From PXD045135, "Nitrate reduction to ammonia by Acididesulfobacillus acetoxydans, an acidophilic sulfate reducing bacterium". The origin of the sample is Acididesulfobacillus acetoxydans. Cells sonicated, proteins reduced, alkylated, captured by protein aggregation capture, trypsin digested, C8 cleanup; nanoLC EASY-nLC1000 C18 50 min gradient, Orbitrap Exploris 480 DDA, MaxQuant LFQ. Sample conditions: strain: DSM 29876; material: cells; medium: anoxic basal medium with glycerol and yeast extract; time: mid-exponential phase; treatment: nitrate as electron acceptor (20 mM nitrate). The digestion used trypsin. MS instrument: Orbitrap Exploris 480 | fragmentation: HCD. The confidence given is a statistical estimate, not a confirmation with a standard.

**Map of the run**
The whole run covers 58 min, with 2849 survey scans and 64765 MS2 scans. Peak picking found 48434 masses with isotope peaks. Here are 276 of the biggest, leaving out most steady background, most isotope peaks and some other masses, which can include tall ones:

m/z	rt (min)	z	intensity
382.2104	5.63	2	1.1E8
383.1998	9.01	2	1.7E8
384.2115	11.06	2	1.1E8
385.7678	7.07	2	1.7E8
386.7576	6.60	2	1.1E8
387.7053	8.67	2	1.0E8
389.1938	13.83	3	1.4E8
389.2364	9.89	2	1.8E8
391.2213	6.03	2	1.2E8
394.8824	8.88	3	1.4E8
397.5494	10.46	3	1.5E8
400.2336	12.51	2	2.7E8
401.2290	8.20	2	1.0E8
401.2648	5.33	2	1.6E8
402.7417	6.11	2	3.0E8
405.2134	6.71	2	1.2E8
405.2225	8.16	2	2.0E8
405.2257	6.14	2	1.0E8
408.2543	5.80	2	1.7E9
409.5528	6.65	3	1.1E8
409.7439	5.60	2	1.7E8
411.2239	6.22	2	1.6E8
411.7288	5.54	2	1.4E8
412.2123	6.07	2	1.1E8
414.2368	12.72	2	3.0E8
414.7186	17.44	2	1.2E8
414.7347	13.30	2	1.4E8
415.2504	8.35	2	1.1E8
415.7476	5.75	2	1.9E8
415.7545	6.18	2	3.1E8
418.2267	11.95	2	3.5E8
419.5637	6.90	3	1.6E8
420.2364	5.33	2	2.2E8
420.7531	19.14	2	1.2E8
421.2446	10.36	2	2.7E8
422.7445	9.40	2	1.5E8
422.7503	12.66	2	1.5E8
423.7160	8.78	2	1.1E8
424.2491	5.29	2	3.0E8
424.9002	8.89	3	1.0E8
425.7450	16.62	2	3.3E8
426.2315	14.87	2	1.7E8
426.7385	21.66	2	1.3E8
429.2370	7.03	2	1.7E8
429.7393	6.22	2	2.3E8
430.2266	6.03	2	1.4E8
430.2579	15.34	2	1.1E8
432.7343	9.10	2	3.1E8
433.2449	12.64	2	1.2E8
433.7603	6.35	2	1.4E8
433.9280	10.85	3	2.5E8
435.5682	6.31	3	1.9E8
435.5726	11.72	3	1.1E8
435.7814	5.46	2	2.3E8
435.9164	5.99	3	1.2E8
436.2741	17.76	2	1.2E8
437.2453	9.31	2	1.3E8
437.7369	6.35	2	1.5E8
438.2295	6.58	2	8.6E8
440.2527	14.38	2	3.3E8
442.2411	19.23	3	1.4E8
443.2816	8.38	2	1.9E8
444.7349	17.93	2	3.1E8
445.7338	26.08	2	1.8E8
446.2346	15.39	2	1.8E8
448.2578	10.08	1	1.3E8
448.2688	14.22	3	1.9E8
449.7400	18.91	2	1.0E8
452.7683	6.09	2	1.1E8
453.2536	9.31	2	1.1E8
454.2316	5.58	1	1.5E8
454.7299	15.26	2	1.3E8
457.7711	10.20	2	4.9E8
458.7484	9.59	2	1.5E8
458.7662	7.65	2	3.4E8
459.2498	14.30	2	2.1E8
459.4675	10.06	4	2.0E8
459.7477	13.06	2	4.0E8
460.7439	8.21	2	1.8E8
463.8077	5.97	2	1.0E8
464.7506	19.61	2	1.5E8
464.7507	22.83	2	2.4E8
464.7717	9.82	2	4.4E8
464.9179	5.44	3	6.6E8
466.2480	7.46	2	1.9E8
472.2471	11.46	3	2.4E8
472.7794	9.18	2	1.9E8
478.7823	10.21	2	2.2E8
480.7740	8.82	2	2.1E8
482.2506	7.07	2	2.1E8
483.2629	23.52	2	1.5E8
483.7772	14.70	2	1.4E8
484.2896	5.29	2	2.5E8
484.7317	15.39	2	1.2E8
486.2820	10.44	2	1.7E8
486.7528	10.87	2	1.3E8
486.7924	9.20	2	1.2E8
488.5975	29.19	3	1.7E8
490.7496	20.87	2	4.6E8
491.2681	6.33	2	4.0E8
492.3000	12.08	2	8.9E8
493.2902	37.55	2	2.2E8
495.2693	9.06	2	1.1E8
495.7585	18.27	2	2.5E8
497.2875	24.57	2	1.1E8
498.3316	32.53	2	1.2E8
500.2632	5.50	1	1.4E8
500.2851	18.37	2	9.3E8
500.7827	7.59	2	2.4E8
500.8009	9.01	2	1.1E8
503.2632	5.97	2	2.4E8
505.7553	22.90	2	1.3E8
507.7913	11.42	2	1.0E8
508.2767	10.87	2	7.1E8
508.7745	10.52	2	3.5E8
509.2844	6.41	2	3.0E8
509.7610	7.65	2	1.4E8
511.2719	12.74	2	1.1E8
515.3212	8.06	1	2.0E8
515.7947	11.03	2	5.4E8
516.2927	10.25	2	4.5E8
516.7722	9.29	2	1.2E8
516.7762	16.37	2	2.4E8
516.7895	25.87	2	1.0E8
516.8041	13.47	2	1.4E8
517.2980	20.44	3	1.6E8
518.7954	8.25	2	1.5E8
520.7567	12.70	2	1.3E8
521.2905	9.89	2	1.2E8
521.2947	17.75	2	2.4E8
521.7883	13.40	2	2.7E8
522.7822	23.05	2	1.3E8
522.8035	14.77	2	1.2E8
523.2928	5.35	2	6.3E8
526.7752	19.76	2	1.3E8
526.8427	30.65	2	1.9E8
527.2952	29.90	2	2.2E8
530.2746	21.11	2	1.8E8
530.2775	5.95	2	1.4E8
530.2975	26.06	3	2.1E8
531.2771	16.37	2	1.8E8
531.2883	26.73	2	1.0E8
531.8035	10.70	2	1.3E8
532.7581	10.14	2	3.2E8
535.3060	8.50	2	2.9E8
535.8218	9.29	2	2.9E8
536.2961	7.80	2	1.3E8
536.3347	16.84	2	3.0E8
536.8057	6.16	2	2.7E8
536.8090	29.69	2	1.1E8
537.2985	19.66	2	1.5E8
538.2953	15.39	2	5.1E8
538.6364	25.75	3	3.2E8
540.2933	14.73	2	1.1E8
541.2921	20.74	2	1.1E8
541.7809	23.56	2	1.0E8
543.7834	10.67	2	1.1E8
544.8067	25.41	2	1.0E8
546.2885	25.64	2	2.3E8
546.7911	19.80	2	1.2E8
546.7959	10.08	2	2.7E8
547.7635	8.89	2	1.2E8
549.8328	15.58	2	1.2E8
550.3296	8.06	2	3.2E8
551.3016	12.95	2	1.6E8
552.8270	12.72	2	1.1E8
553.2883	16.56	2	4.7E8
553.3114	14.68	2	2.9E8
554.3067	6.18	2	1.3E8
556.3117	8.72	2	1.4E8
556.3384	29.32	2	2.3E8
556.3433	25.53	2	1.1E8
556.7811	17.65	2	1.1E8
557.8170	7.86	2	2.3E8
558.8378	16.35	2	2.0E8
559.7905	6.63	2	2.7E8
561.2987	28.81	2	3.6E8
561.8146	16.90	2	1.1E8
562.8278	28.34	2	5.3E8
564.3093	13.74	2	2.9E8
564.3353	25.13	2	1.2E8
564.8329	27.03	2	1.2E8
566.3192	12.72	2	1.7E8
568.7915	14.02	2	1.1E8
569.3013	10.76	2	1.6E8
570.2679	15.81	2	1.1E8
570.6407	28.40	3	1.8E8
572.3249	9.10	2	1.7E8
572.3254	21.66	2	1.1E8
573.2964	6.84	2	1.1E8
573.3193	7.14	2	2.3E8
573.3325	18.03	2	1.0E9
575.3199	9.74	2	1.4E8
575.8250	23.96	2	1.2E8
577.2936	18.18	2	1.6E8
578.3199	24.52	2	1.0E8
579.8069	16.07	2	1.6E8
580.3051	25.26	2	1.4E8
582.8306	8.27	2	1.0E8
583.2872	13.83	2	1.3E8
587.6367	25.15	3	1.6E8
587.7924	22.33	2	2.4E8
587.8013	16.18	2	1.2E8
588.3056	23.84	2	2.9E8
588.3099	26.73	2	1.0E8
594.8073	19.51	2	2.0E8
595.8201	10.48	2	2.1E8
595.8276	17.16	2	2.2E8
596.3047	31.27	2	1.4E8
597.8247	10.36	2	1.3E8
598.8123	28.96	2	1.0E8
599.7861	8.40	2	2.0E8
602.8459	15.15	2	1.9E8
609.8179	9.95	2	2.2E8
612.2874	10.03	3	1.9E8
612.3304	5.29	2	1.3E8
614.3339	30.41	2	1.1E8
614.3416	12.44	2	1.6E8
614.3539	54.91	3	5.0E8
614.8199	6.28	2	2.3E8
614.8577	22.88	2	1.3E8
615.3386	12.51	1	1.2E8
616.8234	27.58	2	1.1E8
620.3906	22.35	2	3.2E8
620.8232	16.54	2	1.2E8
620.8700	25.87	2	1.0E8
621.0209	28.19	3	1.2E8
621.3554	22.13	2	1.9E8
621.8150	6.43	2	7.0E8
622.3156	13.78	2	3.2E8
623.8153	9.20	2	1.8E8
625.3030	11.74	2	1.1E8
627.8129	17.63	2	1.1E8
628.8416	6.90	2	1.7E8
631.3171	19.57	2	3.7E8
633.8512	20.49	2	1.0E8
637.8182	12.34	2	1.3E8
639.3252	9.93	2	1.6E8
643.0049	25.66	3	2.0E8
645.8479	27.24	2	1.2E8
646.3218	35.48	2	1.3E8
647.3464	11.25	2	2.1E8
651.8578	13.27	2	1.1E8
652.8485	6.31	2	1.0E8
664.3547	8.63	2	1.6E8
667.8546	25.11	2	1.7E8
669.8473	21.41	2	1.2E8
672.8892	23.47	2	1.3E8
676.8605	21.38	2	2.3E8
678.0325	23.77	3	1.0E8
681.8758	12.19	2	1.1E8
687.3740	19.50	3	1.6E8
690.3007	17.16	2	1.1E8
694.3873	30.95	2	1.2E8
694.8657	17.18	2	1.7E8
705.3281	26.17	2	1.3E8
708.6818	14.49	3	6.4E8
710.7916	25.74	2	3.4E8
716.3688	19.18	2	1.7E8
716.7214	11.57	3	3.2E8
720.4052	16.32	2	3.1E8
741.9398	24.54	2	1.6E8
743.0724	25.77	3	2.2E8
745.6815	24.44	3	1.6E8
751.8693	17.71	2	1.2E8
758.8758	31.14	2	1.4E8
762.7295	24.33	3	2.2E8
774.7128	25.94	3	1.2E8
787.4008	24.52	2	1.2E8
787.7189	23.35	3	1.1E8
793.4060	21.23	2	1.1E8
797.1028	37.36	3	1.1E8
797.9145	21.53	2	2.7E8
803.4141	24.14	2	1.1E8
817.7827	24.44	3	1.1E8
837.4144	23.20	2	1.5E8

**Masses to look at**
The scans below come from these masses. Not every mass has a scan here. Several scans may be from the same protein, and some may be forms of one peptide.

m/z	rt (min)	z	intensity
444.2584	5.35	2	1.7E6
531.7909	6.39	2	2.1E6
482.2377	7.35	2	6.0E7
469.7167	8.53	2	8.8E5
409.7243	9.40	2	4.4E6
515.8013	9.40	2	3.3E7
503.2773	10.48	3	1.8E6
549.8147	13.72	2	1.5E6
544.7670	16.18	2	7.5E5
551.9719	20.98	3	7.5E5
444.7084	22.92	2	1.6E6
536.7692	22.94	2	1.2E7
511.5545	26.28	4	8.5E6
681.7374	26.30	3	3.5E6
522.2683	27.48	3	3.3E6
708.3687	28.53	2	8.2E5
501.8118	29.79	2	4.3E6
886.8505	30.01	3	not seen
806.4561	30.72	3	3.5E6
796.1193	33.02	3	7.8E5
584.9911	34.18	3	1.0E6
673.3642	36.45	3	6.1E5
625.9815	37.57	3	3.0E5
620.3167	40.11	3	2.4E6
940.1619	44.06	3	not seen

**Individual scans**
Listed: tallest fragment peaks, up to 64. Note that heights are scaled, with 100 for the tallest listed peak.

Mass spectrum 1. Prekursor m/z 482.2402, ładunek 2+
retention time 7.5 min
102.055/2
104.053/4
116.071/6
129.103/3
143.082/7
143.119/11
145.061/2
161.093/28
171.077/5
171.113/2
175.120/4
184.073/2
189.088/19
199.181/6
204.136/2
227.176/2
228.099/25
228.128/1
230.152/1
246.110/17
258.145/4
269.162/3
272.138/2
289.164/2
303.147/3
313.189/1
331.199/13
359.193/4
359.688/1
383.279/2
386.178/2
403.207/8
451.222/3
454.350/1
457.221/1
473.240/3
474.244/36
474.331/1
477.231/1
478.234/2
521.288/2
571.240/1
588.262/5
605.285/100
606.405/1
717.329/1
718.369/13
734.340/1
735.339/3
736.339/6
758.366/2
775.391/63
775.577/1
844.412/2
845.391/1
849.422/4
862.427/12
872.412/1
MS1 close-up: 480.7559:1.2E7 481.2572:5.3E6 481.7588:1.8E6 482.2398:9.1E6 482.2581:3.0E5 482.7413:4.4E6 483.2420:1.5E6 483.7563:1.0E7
Fragment annotation: immonium M 104.05; internal-GI-CO 143.12; internal-SG 145.06; a2 161.09; b2-H2O 171.08; internal-GI 171.11; y1 175.12; b2 189.09; b3-H2O 228.10; b3 246.11; internal-SGI 258.15; y2-NH3 272.14; y2 289.16; y5^2+ 303.15; a4 331.20; b4 359.19; y6^2+ 359.69; y3-NH3 386.18; y3 403.21; y4-NH3 457.22; precursor-H2O^2+ 473.24; y4 474.24; y5-NH3 588.26; y5 605.29; y6 718.37; y7-NH3 758.37; y7 775.39; y8-H2O 844.41; y8-NH3 845.39; y8 862.43
Peptide: TSGIMANNR (99%)

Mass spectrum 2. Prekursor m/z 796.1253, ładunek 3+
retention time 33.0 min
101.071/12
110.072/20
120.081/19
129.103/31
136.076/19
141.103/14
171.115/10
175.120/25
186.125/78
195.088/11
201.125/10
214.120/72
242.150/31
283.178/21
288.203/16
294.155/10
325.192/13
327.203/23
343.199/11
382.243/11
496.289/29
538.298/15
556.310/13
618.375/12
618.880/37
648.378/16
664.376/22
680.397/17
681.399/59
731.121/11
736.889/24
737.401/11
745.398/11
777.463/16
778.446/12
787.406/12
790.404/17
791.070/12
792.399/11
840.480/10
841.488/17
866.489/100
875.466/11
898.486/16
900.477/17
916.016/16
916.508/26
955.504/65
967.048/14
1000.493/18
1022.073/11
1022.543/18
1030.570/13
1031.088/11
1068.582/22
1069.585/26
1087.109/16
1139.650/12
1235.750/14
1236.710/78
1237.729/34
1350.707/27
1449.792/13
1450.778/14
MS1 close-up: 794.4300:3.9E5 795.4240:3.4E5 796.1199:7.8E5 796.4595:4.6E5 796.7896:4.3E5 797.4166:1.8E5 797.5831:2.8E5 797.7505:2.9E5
Fragment annotation: immonium Q 101.07; immonium F 120.08; immonium Y 136.08; internal-LG 171.12; y1 175.12; a2 186.13; internal-TV 201.13; b2 214.12; internal-LQ 242.15; internal-PGK 283.18; y2 288.20; b3 327.20; internal-LQT 343.20; internal-VPGK 382.24; internal-PGKVN 496.29; b5-H2O 538.30; b5 556.31; y6 648.38; y17^2+ 866.49; y8 898.49; y18^2+ 916.02; y9 955.50; y20-NH3^2+ 1022.07; y20^2+ 1030.57; y10 1068.58; y10 M+1 1069.59; y21^2+ 1087.11; y13 1350.71; y14 1449.79
Peptide: NVLQTVPGKVNPALGSYGVFGLR (90%)

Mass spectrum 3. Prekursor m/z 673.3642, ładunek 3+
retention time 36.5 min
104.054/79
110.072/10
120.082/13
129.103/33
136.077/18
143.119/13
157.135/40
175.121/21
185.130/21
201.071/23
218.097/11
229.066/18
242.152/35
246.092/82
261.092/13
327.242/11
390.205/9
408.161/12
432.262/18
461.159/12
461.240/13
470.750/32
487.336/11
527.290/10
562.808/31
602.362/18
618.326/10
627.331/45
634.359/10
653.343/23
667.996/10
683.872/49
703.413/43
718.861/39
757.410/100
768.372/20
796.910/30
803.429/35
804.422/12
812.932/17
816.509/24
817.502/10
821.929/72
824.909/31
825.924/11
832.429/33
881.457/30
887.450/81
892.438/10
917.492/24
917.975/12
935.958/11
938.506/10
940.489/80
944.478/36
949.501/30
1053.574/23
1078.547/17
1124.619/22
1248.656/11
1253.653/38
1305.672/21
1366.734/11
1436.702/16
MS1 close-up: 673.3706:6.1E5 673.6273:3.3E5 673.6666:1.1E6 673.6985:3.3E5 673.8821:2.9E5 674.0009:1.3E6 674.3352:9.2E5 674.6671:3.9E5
Fragment annotation: immonium M 104.05; a2 157.14; y1 175.12; b2 185.13; b3 242.15; y5 634.36; y12^2+ 653.34; y13^2+ 718.86; y15^2+ 796.91; y16^2+ 832.43; y18^2+ 917.49; y8 949.50; y9 1078.55; y11 1248.66; y12 1305.67; b15-H2O 1366.73; y13 1436.70
Peptide: ALGLAGVMGGLESEVTEKTR (99%)
Likely co-fragmented peptide: MNMEFIEAIHELEKER (3+, m/z 673.66): b2 246.09; y3 432.26; y6 803.43; y7 940.49; y8 1053.57; y9 1124.62; y10 1253.65

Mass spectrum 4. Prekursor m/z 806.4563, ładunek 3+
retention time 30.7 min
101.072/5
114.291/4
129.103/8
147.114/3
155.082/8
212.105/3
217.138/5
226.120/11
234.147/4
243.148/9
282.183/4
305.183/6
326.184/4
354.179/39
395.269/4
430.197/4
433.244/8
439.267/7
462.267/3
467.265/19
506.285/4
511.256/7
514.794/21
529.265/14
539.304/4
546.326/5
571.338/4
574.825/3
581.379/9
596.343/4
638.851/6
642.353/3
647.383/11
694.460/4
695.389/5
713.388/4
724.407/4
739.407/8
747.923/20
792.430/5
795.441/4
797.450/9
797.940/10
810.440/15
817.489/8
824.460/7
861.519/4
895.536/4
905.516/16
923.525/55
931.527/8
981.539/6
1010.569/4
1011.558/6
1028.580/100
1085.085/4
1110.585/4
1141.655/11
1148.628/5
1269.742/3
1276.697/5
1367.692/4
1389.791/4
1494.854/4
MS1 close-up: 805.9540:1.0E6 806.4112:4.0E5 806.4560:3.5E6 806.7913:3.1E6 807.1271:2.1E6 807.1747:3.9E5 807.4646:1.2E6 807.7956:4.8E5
Fragment annotation: immonium Q 101.07; y1-H2O 129.10; y1 147.11; internal-PG 155.08; internal-PN 212.11; internal-PGA 226.12; y2 234.15; internal-PLA 282.18; y3 305.18; internal-PGAQ 354.18; internal-PLAL 395.27; b4 430.20; y4 433.24; b9^2+ 462.27; internal-PGAQL 467.27; y10-NH3^2+ 506.29; b5-H2O 511.26; y10^2+ 514.79; b5 529.27; b11^2+ 539.30; y5 546.33; y11^2+ 571.34; b12^2+ 574.83; internal-PNGLTI 596.34; b13^2+ 638.85; y6 647.38; b14^2+ 695.39; b7 739.41; y15^2+ 747.92; b8-H2O 792.43; b8 810.44; y8 817.49; a9 895.54; b9-H2O 905.52; b9 923.53; y9 931.53; y10-H2O 1010.57; y10-NH3 1011.56; y10 1028.58; y11 1141.66; b12 1148.63; y12 1269.74; b13 1276.70; b14 1389.79; y15 1494.85
Peptide: EGDKVPLALPGAQLPNGLTIQASK (99%)
Likely co-fragmented peptide: MLGAEEGDDLPPVLR (2+, m/z 806.41): y5 581.38; y9 981.54; y10 1110.59; y13 1367.69

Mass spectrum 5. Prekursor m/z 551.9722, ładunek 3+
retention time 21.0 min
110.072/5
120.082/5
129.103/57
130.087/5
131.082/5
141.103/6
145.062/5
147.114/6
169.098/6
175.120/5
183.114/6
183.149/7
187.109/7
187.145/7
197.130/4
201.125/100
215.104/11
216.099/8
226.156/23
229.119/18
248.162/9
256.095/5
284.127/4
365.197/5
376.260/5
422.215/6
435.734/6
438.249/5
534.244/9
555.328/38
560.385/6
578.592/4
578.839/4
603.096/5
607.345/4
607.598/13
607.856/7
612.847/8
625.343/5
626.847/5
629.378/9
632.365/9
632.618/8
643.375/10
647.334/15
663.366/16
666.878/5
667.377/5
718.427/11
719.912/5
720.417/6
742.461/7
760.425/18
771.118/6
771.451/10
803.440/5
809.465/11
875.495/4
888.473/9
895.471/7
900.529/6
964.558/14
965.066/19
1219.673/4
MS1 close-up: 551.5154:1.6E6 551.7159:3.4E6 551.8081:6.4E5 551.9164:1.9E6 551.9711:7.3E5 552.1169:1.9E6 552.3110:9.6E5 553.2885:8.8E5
Fragment annotation: b2 145.06; y1 175.12; b3 216.10; y10^2+ 555.33; y11^2+ 612.85; y12^2+ 663.37; y13^2+ 719.91; y13^2+ M+1 720.42
Peptide: SGALTDPAAETVRIPR (90%)

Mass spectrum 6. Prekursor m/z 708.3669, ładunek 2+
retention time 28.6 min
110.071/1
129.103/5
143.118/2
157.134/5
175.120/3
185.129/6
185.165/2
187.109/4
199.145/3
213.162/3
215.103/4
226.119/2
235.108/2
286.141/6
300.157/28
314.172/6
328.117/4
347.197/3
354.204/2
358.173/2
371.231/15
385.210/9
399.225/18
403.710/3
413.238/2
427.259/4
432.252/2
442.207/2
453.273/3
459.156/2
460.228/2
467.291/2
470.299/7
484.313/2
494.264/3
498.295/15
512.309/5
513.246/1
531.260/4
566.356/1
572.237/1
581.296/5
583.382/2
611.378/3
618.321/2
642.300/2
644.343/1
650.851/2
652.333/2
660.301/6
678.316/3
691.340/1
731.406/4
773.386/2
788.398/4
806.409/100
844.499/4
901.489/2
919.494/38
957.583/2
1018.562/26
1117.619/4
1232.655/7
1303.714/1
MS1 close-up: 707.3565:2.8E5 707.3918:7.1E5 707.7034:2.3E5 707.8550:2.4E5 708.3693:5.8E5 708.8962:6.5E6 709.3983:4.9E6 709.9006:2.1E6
Fragment annotation: y1-H2O 129.10; b3 328.12; y3 432.25; b4 459.16; b5 572.24; y5 618.32; y11^2+ 650.85; y6 731.41; y7 844.50; y8 957.58
Peptide: DPDMLLIADERK (85%)

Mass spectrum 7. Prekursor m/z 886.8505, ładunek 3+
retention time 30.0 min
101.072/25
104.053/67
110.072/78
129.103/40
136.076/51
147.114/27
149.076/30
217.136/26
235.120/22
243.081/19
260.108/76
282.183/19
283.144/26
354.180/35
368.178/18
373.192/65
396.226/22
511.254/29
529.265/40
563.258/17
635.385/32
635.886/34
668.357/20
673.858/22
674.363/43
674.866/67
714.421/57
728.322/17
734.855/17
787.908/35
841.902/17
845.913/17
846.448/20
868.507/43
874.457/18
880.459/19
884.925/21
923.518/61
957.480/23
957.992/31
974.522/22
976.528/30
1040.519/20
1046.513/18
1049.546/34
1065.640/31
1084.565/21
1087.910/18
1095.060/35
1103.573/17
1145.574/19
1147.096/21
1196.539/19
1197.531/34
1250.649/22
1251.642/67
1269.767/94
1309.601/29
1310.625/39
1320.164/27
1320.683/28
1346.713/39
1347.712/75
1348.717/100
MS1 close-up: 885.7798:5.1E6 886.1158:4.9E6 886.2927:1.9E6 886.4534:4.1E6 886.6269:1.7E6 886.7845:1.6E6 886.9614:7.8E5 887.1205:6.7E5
Against scan 4, the neutral mass is about 241.18 Da heavier. The peaks in common include that scan's b5, b9 and y1. Shifted by that mass, divided by the ion's charge: that scan's y10 to 1269.77 (y12 here), y10^2+ to 635.39 (y12^2+ here), y15^2+ to 868.51 (y17^2+ here).
Fragment annotation: immonium Q 101.07; y1-H2O 129.10; y1 147.11; b5-H2O 511.25; b5 529.27; y12^2+ 635.39; y12^2+ M+1 635.89; y17^2+ 868.51; b9 923.52; y21^2+ 1065.64; y12 1269.77
Peptide: EGDKVPLALPGAQLPNGLTIQASKLK (60%)

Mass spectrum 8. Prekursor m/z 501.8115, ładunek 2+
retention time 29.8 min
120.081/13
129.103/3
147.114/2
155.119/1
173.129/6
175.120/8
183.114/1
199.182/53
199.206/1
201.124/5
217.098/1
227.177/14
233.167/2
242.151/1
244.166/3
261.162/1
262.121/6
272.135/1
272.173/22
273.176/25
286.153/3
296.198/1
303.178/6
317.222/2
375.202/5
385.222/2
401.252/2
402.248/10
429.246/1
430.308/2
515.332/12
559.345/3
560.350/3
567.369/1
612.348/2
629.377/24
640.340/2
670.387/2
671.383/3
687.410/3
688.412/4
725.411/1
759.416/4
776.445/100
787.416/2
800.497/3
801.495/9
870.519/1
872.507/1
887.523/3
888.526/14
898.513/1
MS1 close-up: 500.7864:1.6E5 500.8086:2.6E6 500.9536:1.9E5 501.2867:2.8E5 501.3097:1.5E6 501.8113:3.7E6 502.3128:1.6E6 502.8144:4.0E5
Fragment annotation: immonium F 120.08; y1 175.12; a2 199.18; b2 227.18; internal-IF-CO 233.17; internal-IF 261.16; internal-FN 262.12; y2-NH3 286.15; y2 303.18; internal-IFN 375.20; y3-NH3 385.22; y3 402.25; y4 515.33; y5-NH3 612.35; y5 629.38; y6-NH3 759.42; y6 776.45; y7-NH3 872.51
Peptide: LIFNLVQR (99%)

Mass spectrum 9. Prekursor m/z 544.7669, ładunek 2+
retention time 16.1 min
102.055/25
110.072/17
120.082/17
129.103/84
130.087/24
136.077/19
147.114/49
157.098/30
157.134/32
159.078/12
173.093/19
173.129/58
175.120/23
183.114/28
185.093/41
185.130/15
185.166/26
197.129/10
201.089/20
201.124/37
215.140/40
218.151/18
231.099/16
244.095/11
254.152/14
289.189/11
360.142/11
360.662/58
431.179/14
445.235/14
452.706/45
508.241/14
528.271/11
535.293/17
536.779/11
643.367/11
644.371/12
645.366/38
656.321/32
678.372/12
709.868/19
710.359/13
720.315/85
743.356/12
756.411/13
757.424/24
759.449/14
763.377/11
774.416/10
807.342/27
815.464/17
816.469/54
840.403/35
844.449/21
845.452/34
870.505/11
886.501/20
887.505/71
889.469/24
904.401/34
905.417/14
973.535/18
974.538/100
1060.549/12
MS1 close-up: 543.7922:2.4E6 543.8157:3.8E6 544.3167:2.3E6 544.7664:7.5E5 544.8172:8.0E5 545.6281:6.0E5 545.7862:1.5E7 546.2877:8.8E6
Fragment annotation: a2 157.13; y1 175.12; b2 185.13; y5^2+ 360.66; y7^2+ 452.71; y3 508.24; y5-CH4SO 656.32; y5 720.32; y6-CH4SO 743.36; y6 807.34; y7-CH4SO 840.40; y7 904.40
Peptide: IAPSPDWM(+15.99)R (98%)
Likely co-fragmented peptide: ISAGINEIAAK (2+, m/z 543.81): y1 147.11; b2 201.12; y2 218.15; y3 289.19; y8 815.46; y9 886.50; y10 973.54

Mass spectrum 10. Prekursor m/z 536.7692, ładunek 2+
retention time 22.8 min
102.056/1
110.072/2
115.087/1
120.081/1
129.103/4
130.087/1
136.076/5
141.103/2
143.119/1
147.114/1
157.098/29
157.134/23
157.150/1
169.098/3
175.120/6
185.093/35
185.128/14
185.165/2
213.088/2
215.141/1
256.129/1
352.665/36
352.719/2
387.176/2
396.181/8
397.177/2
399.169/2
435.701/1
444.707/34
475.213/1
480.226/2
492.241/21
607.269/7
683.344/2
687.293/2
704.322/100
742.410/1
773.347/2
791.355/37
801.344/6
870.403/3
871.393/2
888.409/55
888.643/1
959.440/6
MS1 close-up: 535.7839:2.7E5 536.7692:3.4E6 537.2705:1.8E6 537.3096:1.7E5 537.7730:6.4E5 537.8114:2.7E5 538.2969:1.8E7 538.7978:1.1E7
Relative to scan 9, the neutral mass is about 16.00 Da lighter. The peaks in common include that scan's b2 and y1. Shifted by that mass, divided by the ion's charge: that scan's y3 to 492.24, y5 to 704.32, y5^2+ to 352.67, y6 to 791.36, y7 to 888.41.
Fragment annotation: internal-AP-CO 141.10; internal-PS-CO 157.10; a2 157.13; internal-AP 169.10; y1 175.12; internal-PS 185.09; b2 185.13; internal-PD 213.09; internal-APS 256.13; y5^2+ 352.67; y6-H2O^2+ 387.18; y6^2+ 396.18; internal-PSPD 397.18; internal-PDW 399.17; y7-H2O^2+ 435.70; y7^2+ 444.71; y3-NH3 475.21; y8^2+ 480.23; y3 492.24; y4 607.27; y5-NH3 687.29; y5 704.32; y6-H2O 773.35; y6 791.36; y7-H2O 870.40; y7 888.41; y8 959.44
Peptide: IAPSPDWMR (99%)

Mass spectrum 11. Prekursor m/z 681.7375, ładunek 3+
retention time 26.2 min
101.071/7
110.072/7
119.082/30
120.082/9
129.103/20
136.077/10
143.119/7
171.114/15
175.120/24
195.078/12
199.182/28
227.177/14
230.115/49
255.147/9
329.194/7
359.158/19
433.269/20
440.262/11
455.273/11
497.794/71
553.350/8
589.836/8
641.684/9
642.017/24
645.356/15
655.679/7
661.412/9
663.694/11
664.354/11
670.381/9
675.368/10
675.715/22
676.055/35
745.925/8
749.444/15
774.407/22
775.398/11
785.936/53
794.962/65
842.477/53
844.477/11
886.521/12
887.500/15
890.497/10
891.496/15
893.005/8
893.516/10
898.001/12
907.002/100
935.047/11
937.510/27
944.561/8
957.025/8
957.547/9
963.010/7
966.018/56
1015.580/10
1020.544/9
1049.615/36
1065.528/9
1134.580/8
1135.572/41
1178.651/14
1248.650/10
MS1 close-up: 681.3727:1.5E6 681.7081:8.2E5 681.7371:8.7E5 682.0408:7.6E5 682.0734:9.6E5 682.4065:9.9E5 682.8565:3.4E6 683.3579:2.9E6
Fragment annotation: a2 143.12; b2 171.11; y1 175.12; y2-NH3 255.15; y8^2+ 433.27; y4 440.26; b5 455.27; y9^2+ 497.79; y5 553.35; b12^2+ 589.84; precursor-NH3^3+ 676.06; b15^2+ 745.93; y7-NH3 749.44; y15^2+ 794.96; b17-NH3^2+ 842.48; b18^2+ 886.52; y17-NH3^2+ 893.01; b19^2+ 935.05; y19-NH3^2+ 957.03; b11 1049.62; b12 1178.65
Peptide: LGAGRPLGLVDEVGRLPAPR (90%)
Likely co-fragmented peptide: TQEIGQRVDKLEEEIVR (3+, m/z 681.37): b2 230.12; b3 359.16; y5 645.36; y6 774.41; y8 1015.58

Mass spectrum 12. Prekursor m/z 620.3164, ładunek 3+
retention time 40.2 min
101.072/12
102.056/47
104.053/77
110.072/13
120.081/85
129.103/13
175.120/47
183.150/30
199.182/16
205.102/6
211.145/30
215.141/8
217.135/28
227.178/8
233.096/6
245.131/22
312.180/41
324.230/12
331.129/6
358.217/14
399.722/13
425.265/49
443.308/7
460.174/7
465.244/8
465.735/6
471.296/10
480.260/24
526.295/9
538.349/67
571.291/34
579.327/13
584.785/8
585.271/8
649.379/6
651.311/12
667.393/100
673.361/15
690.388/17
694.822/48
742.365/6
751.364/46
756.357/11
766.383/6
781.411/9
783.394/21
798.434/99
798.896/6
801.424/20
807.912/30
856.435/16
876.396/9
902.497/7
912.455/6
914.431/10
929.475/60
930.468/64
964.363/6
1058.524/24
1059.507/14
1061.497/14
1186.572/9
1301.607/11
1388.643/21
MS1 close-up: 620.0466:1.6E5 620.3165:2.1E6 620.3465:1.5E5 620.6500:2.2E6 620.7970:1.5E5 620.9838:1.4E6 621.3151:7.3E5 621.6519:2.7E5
Fragment annotation: immonium Q 101.07; immonium E 102.06; immonium M 104.05; immonium H 110.07; immonium F 120.08; y1 175.12; internal-PL-CO 183.15; internal-LL-CO 199.18; internal-PL 211.15; a2 217.14; internal-LL 227.18; b2 245.13; y2 312.18; internal-PLL 324.23; internal-SDQ 331.13; b3 358.22; y6^2+ 399.72; y3 425.27; a4 443.31; internal-SDQE 460.17; y7^2+ 465.24; b4 471.30; internal-PLLSD 526.30; y4 538.35; y14^3+ 571.29; y9-H2O^2+ 584.79; y5-H2O 649.38; y10^2+ 651.31; y5 667.39; b6 673.36; y11^2+ 694.82; y12-H2O^2+ 742.37; y12^2+ 751.36; y6-NH3 781.41; y6 798.43; y13-H2O^2+ 798.90; b7 801.42; y13^2+ 807.91; y14^2+ 856.44; b8-H2O 912.46; y7 929.48; b8 930.47; y8 1058.52; b9 1061.50; y9 1186.57; y10 1301.61; y11 1388.64
Peptide: FPLLSDQEMMELLHR (99%)

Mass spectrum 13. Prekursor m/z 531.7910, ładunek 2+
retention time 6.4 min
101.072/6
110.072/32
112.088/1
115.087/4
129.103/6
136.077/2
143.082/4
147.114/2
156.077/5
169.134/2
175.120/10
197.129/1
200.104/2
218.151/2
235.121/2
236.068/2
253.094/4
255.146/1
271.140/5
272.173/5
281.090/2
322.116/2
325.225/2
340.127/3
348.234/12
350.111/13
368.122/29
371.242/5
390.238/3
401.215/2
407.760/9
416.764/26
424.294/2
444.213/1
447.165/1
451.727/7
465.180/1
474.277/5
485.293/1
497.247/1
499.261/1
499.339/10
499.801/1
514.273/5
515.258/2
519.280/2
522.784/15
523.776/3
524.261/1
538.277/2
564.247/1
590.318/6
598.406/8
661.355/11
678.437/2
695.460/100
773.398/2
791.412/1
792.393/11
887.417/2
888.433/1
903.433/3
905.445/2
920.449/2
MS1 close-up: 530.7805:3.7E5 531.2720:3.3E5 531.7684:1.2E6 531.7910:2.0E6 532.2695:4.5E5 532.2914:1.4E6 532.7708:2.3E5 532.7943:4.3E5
Fragment annotation: immonium H 110.07; immonium R-NH3 112.09; internal-PV-CO 169.13; y1 175.12; internal-PV 197.13; internal-HP 235.12; internal-DH 253.09; y2-NH3 255.15; y2 272.17; internal-PVK 325.23; a3 340.13; y6^2+ 348.23; b3-H2O 350.11; b3 368.12; y3 371.24; y7^2+ 416.76; internal-PVKV 424.29; b4-H2O 447.17; b4 465.18; y8^2+ 474.28; y4 499.34; precursor-H2O^2+ 522.78; b5 564.25; y5 598.41; y6-NH3 678.44; y6 695.46; b7-H2O 773.40; b7 791.41
Peptide: DDHPVKVPR (99%)

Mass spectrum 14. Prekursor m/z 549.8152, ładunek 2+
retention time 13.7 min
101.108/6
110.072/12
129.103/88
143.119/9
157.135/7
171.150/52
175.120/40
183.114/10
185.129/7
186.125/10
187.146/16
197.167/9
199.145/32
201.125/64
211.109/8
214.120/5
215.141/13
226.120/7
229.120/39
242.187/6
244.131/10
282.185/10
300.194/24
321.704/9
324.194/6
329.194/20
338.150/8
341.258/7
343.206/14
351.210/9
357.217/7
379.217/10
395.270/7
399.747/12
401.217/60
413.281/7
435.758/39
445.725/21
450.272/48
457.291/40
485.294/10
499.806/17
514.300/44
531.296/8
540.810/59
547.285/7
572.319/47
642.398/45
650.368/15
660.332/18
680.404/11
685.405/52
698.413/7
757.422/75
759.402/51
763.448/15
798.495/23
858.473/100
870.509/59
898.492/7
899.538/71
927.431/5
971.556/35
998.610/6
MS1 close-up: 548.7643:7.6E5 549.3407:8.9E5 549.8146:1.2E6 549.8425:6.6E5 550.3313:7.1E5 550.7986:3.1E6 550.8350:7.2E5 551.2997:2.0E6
Fragment annotation: immonium K 101.11; y1 175.12; a2 201.13; b2-H2O 211.11; b2 229.12; y5^2+ 321.70; b3-H2O 324.19; internal-LDK 357.22; y6^2+ 379.22; y3 401.22; y7^2+ 435.76; y8^2+ 485.29; y4 514.30; precursor-H2O^2+ 540.81; y5 642.40; b6-H2O 680.40; b6 698.41; y6 757.42; y7 870.51
Peptide: EVLDKLPER (99%)
Likely co-fragmented peptide: VVTLLDKPGR (2+, m/z 549.34): b2 199.15; b3 300.19; y3 329.19; b4 413.28; y4 457.29; y5 572.32; y6 685.41; y8 899.54; y9 998.61

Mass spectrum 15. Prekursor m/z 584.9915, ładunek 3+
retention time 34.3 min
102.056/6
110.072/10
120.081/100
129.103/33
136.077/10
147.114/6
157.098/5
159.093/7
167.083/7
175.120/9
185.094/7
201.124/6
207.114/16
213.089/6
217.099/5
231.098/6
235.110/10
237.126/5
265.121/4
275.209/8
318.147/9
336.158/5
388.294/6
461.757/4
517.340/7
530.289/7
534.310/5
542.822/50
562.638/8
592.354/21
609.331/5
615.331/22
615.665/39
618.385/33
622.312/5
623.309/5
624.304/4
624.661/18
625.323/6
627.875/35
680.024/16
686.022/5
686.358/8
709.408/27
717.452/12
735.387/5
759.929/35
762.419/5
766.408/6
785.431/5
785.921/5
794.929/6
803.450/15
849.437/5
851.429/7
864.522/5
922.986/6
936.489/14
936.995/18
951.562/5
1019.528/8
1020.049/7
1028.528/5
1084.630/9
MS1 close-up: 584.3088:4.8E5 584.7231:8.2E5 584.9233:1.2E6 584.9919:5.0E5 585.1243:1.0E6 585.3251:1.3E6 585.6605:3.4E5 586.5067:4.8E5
Fragment annotation: immonium E 102.06; immonium F 120.08; immonium Y 136.08; y1 175.12; a2 207.11; b2-H2O 217.10; b2 235.11; internal-TY-CO 237.13; internal-TY 265.12; b3-H2O 318.15; b3 336.16; y9-NH3^2+ 534.31; y9^2+ 542.82; y10^2+ 592.35; y11^2+ 627.88; y12^2+ 709.41; y13^2+ 759.93; y14-NH3^2+ 794.93; y14^2+ 803.45; y9 1084.63
Peptide: FSTYAVPMIIGEIRR (99%)

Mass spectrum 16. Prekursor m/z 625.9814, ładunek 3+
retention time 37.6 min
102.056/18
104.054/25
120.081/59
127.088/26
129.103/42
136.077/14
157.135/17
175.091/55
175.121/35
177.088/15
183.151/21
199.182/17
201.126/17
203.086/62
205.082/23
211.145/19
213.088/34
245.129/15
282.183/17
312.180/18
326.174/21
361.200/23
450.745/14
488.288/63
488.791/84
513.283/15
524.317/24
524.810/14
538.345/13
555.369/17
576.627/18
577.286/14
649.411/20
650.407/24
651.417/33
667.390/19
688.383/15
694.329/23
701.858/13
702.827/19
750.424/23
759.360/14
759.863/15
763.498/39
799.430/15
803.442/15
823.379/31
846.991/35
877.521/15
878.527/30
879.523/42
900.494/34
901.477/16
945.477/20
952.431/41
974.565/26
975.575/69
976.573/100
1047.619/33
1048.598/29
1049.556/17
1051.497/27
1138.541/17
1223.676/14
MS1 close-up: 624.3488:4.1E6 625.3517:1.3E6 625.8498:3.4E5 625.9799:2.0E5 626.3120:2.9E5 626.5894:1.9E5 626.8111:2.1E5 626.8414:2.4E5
Fragment annotation: immonium E 102.06; immonium M 104.05; immonium F 120.08; y1 175.12; b2 245.13; y2 312.18; y4 538.35; y14^3+ 576.63; y5 667.39; y11^2+ 702.83; y12^2+ 759.36; y12^2+ M+1 759.86; y7 945.48
Peptide: FPLLSDQEM(+15.99)MELLHR as its M+1 isotope (45%); else FPLLSDQEMM(+15.99)ELLHR as its M+1 isotope (45%)

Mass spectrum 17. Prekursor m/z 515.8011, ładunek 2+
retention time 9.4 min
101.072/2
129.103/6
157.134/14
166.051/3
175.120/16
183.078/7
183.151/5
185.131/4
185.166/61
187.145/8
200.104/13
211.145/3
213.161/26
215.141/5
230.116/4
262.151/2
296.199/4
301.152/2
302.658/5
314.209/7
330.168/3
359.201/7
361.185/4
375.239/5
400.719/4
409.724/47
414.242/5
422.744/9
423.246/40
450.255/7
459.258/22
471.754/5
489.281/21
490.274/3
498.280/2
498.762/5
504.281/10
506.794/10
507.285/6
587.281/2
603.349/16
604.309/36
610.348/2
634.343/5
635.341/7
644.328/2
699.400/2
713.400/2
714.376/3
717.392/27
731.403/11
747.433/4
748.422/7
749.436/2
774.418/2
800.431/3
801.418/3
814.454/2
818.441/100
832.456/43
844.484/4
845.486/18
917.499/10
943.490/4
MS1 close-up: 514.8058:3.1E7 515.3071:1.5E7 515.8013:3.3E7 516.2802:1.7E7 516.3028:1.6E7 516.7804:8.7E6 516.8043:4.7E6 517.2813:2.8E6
Fragment annotation: y1 175.12; a2 185.17; internal-TL-CO 187.15; b2 213.16; internal-TL 215.14; b3-H2O 296.20; y5^2+ 302.66; b3 314.21; internal-TLD 330.17; y6^2+ 359.20; y3 361.19; y7-H2O^2+ 400.72; y7^2+ 409.72; y8-H2O^2+ 450.26; y8^2+ 459.26; y4 489.28; precursor-H2O^2+ 506.79; precursor-NH3^2+ 507.29; y5-NH3 587.28; y5 604.31; y6 717.39; y7-H2O 800.43; y7-NH3 801.42; y7 818.44
Peptide: LVTLDKADR (99%)
Likely co-fragmented peptide: AQTQVELSR (2+, m/z 516.28): b2 200.10; y2 262.15; b3 301.15; y3 375.24; y4 504.28; y5 603.35; y7 832.46

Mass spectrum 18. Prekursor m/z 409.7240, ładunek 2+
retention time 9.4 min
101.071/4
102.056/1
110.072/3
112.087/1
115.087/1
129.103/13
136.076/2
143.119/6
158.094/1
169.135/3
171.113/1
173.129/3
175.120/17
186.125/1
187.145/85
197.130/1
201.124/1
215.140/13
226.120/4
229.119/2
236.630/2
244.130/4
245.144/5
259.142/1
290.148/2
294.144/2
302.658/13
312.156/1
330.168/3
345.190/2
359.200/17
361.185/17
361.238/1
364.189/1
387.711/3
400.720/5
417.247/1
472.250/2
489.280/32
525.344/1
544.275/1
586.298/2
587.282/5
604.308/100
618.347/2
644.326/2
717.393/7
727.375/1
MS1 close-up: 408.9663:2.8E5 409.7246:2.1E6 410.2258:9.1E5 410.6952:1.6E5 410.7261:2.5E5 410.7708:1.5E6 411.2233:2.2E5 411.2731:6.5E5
Relative to scan 17, the neutral mass is about 212.15 Da lighter. The two peak together, so the shorter may have broken off the longer in the ion source. Shared peaks include scan 17's y1, y3, y4, y5, y5^2+, y6 and y6^2+.
Fragment annotation: immonium R-NH3 112.09; y1-NH3 158.09; y1 175.12; a2 187.15; b2-H2O 197.13; internal-LD-CO 201.12; b2 215.14; internal-LD 229.12; y4-NH3^2+ 236.63; internal-DK 244.13; y4^2+ 245.14; y2 290.15; y5-NH3^2+ 294.14; y5^2+ 302.66; b3-H2O 312.16; b3 330.17; y6^2+ 359.20; y3 361.19; precursor-H2O^2+ 400.72; y4-NH3 472.25; y4 489.28; y5-H2O 586.30; y5-NH3 587.28; y5 604.31; b6 644.33; y6 717.39
Peptide: TLDKADR (99%)

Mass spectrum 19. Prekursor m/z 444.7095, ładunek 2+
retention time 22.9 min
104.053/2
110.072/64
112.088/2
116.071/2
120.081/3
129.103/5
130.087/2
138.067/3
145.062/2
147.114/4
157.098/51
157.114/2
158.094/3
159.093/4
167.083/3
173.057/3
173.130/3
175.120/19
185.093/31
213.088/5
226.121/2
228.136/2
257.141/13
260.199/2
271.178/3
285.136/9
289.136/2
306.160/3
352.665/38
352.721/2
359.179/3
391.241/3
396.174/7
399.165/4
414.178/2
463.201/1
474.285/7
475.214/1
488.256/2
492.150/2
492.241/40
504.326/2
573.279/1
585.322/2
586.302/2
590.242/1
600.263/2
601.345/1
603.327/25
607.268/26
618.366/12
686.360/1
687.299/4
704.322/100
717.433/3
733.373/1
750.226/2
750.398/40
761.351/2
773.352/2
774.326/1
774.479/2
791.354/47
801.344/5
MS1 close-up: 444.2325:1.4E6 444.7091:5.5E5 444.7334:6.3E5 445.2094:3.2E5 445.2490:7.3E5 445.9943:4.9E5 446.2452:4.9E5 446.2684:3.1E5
Relative to scan 10, the neutral mass is about 184.12 Da lighter. The two peak together, so the shorter may have broken off the longer in the ion source. Recurring here: scan 10's y1, y3, y4, y5, y5^2+ and y6.
Fragment annotation: immonium M 104.05; immonium R-NH3 112.09; a2 157.10; y1-NH3 158.09; immonium W 159.09; b2-H2O 167.08; y1 175.12; b2 185.09; internal-PD 213.09; y2-NH3 289.14; y2 306.16; y5^2+ 352.67; internal-PDW 399.17; y3-NH3 475.21; y3 492.24; y4-NH3 590.24; y4 607.27; y5-NH3 687.30; y5 704.32; y6-NH3 774.33; y6 791.35
Peptide: PSPDWMR (99%)

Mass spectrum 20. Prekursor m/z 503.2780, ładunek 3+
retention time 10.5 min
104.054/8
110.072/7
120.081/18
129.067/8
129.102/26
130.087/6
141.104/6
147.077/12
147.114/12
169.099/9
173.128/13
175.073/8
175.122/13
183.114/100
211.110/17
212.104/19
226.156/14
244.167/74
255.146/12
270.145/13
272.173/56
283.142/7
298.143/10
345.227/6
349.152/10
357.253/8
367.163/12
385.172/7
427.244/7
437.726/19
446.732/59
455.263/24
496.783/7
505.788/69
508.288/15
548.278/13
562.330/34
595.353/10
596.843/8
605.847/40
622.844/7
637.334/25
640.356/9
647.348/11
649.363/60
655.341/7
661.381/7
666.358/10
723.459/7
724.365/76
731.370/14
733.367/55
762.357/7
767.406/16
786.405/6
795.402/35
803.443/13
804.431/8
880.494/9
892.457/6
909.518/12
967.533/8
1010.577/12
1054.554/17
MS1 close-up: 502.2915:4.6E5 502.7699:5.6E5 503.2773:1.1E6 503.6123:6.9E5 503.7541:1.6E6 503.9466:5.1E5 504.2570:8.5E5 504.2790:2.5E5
Fragment annotation: immonium H 110.07; y1-H2O 129.10; y1-NH3 130.09; internal-SS-CO 147.08; y1 147.11; internal-SS 175.07; a2 183.11; b2 211.11; y2-H2O 226.16; y2 244.17; a3 270.15; b3 298.14; y3 357.25; b4-H2O 367.16; b4 385.17; y8^2+ 455.26; y9-H2O^2+ 496.78; y9^2+ 505.79; y10^2+ 562.33; y5 595.35; y11-H2O^2+ 596.84; y11^2+ 605.85; y12-H2O^2+ 640.36; y12^2+ 649.36; y6 723.46; y8 909.52; y9 1010.58
Peptide: (-18.01)-EVSSLTGEKTHLPK (70%)

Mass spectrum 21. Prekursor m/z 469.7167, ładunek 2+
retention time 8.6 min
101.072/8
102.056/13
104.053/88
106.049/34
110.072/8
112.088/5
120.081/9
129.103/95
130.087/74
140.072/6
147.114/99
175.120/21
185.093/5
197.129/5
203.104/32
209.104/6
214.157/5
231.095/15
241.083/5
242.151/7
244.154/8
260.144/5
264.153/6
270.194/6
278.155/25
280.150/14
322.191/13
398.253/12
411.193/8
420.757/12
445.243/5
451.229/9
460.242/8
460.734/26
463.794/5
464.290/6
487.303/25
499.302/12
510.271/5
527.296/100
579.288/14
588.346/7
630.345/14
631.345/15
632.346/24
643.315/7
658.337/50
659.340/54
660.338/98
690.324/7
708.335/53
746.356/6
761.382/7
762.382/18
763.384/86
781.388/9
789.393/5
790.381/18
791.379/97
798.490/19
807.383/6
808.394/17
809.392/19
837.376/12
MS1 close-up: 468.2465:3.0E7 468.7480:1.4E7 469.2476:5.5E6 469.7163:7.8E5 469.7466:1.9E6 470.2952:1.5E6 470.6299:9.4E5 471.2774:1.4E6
Fragment annotation: immonium Q 101.07; immonium E 102.06; immonium R-NH3 112.09; immonium F 120.08; y1 175.12; a2 203.10; b2 231.10; y2 322.19; y3 451.23; y4 579.29; y5-H2O 690.32; y5 708.34; y6 837.38
Peptide: TEEQEFR (90%)

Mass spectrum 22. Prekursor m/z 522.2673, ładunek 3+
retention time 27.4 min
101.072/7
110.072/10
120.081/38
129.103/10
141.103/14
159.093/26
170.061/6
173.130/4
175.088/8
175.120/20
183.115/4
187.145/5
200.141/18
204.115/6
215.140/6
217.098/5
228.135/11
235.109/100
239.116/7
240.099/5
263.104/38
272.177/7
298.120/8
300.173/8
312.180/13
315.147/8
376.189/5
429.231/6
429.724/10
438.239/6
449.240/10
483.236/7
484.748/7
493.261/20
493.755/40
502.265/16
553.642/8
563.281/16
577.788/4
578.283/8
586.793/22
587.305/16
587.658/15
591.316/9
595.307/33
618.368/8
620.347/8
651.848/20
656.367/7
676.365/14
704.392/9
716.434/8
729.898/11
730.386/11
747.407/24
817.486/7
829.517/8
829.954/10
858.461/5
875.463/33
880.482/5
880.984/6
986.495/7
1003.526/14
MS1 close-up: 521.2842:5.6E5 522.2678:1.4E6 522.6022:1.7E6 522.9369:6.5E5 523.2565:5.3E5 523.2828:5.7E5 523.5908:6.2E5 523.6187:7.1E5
Fragment annotation: immonium Q 101.07; immonium H 110.07; immonium F 120.08; immonium W 159.09; y1 175.12; internal-LN-CO 200.14; internal-LN 228.14; a2 235.11; b2 263.10; internal-LW-CO 272.18; internal-LW 300.17; y2 312.18; internal-WQ 315.15; b3 376.19; y7-NH3^2+ 429.72; y7^2+ 438.24; y3 449.24; y8-NH3^2+ 493.76; y8^2+ 502.27; y4 563.28; y9-NH3^2+ 586.79; y9^2+ 595.31; y10^2+ 651.85; y5 676.37; y6-NH3 730.39; y6 747.41; y7 875.46; y8-NH3 986.50; y8 1003.53
Peptide: DFLWQQALNHHR (99%)

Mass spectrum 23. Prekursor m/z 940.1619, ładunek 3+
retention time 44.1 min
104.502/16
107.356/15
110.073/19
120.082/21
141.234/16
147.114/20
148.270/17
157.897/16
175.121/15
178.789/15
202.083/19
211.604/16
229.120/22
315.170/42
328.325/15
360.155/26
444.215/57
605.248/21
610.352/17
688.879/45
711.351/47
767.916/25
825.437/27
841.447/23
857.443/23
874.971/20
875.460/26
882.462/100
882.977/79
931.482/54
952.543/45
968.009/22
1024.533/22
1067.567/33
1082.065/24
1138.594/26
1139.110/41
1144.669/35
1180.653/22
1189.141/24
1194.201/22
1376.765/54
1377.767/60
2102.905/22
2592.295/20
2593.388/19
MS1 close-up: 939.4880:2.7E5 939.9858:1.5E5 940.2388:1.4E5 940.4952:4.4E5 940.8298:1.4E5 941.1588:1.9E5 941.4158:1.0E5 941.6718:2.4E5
Fragment annotation: immonium F 120.08; y1 175.12; b2 202.08; internal-EV 229.12; b3 315.17; b4 444.22; y11^2+ 688.88; y5 711.35; y13^2+ 767.92; y14^2+ 825.44; y15^2+ 874.97; y7 952.54; y17^2+ 968.01; y18^2+ 1024.53; y8 1067.57; y19^2+ 1082.07; y20^2+ 1138.59; y9 1180.65; y11 1376.77; y11 M+1 1377.77
Peptide: NSLEVLDLDAVDGTPVLDIKPYFER (99%)

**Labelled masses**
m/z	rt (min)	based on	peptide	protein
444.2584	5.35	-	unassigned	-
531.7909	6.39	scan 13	DDHPVKVPR	RNA polymerase sigma factor (A0A8S0XC67)
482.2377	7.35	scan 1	TSGIMANNR	FmdE, Molybdenum formylmethanofuran dehydrogenase operon (A0A8S0VVQ2)
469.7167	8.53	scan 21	TEEQEFR	pheT
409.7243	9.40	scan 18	TLDKADR	pheT
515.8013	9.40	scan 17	LVTLDKADR	pheT
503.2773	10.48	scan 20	(-18.01)-EVSSLTGEKTHLPK (uncertain)	pheT, if the peptide is right
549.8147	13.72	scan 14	EVLDKLPER	RNA polymerase sigma factor (A0A8S0XC67)
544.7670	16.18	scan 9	IAPSPDWM(+15.99)R	pheT
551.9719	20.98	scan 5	SGALTDPAAETVRIPR	Methyltransferase (A0A8S0W2U9)
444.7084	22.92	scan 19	PSPDWMR	pheT
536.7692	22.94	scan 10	IAPSPDWMR	pheT
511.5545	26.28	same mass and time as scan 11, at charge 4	LGAGRPLGLVDEVGRLPAPR	pheT
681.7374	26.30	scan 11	LGAGRPLGLVDEVGRLPAPR	pheT
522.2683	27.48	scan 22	DFLWQQALNHHR	FmdE, Molybdenum formylmethanofuran dehydrogenase operon (A0A8S0VVQ2)
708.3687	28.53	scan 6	DPDMLLIADERK	pheT
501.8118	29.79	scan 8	LIFNLVQR	RNA polymerase sigma factor (A0A8S0XC67)
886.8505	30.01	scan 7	EGDKVPLALPGAQLPNGLTIQASKLK (uncertain)	pheT, if the peptide is right
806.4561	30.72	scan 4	EGDKVPLALPGAQLPNGLTIQASK	pheT
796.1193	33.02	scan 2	NVLQTVPGKVNPALGSYGVFGLR	FmdE, Molybdenum formylmethanofuran dehydrogenase operon (A0A8S0VVQ2)
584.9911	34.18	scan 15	FSTYAVPMIIGEIRR	RNA polymerase sigma factor (A0A8S0XC67)
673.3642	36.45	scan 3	ALGLAGVMGGLESEVTEKTR	pheT
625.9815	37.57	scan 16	FPLLSDQEM(+15.99)MELLHR as its M+1 isotope (site uncertain)	RNA polymerase sigma factor (A0A8S0XC67)
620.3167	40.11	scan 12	FPLLSDQEMMELLHR	RNA polymerase sigma factor (A0A8S0XC67)
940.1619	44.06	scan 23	NSLEVLDLDAVDGTPVLDIKPYFER	FmdE, Molybdenum formylmethanofuran dehydrogenase operon (A0A8S0VVQ2)

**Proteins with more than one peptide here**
- Scans 1, 2, 22 and 23: 4 peptides of FmdE, Molybdenum formylmethanofuran dehydrogenase operon (DEACI_0589, A0A8S0VVQ2). These scans cover residues 77-99, 120-144, 152-160 and 165-176 of its 287 residues.
- Scans 3, 4, 6, 9, 10, 11, 17, 18, 19 and 21: 9 peptides of Phenylalanine--tRNA ligase beta subunit (pheT, A0A8S0WEA0). These scans cover residues 85-108, 235-243, 295-303, 306-337, 391-410 and 495-501 of its 804 residues. Scans 7 and 20 may belong here too.
- Scans 8, 12, 13, 14, 15 and 16: 5 peptides of RNA polymerase sigma factor (DEACI_2546, A0A8S0XC67). These scans cover residues 13-27, 46-53, 87-101, 105-113 and 202-210 of its 262 residues.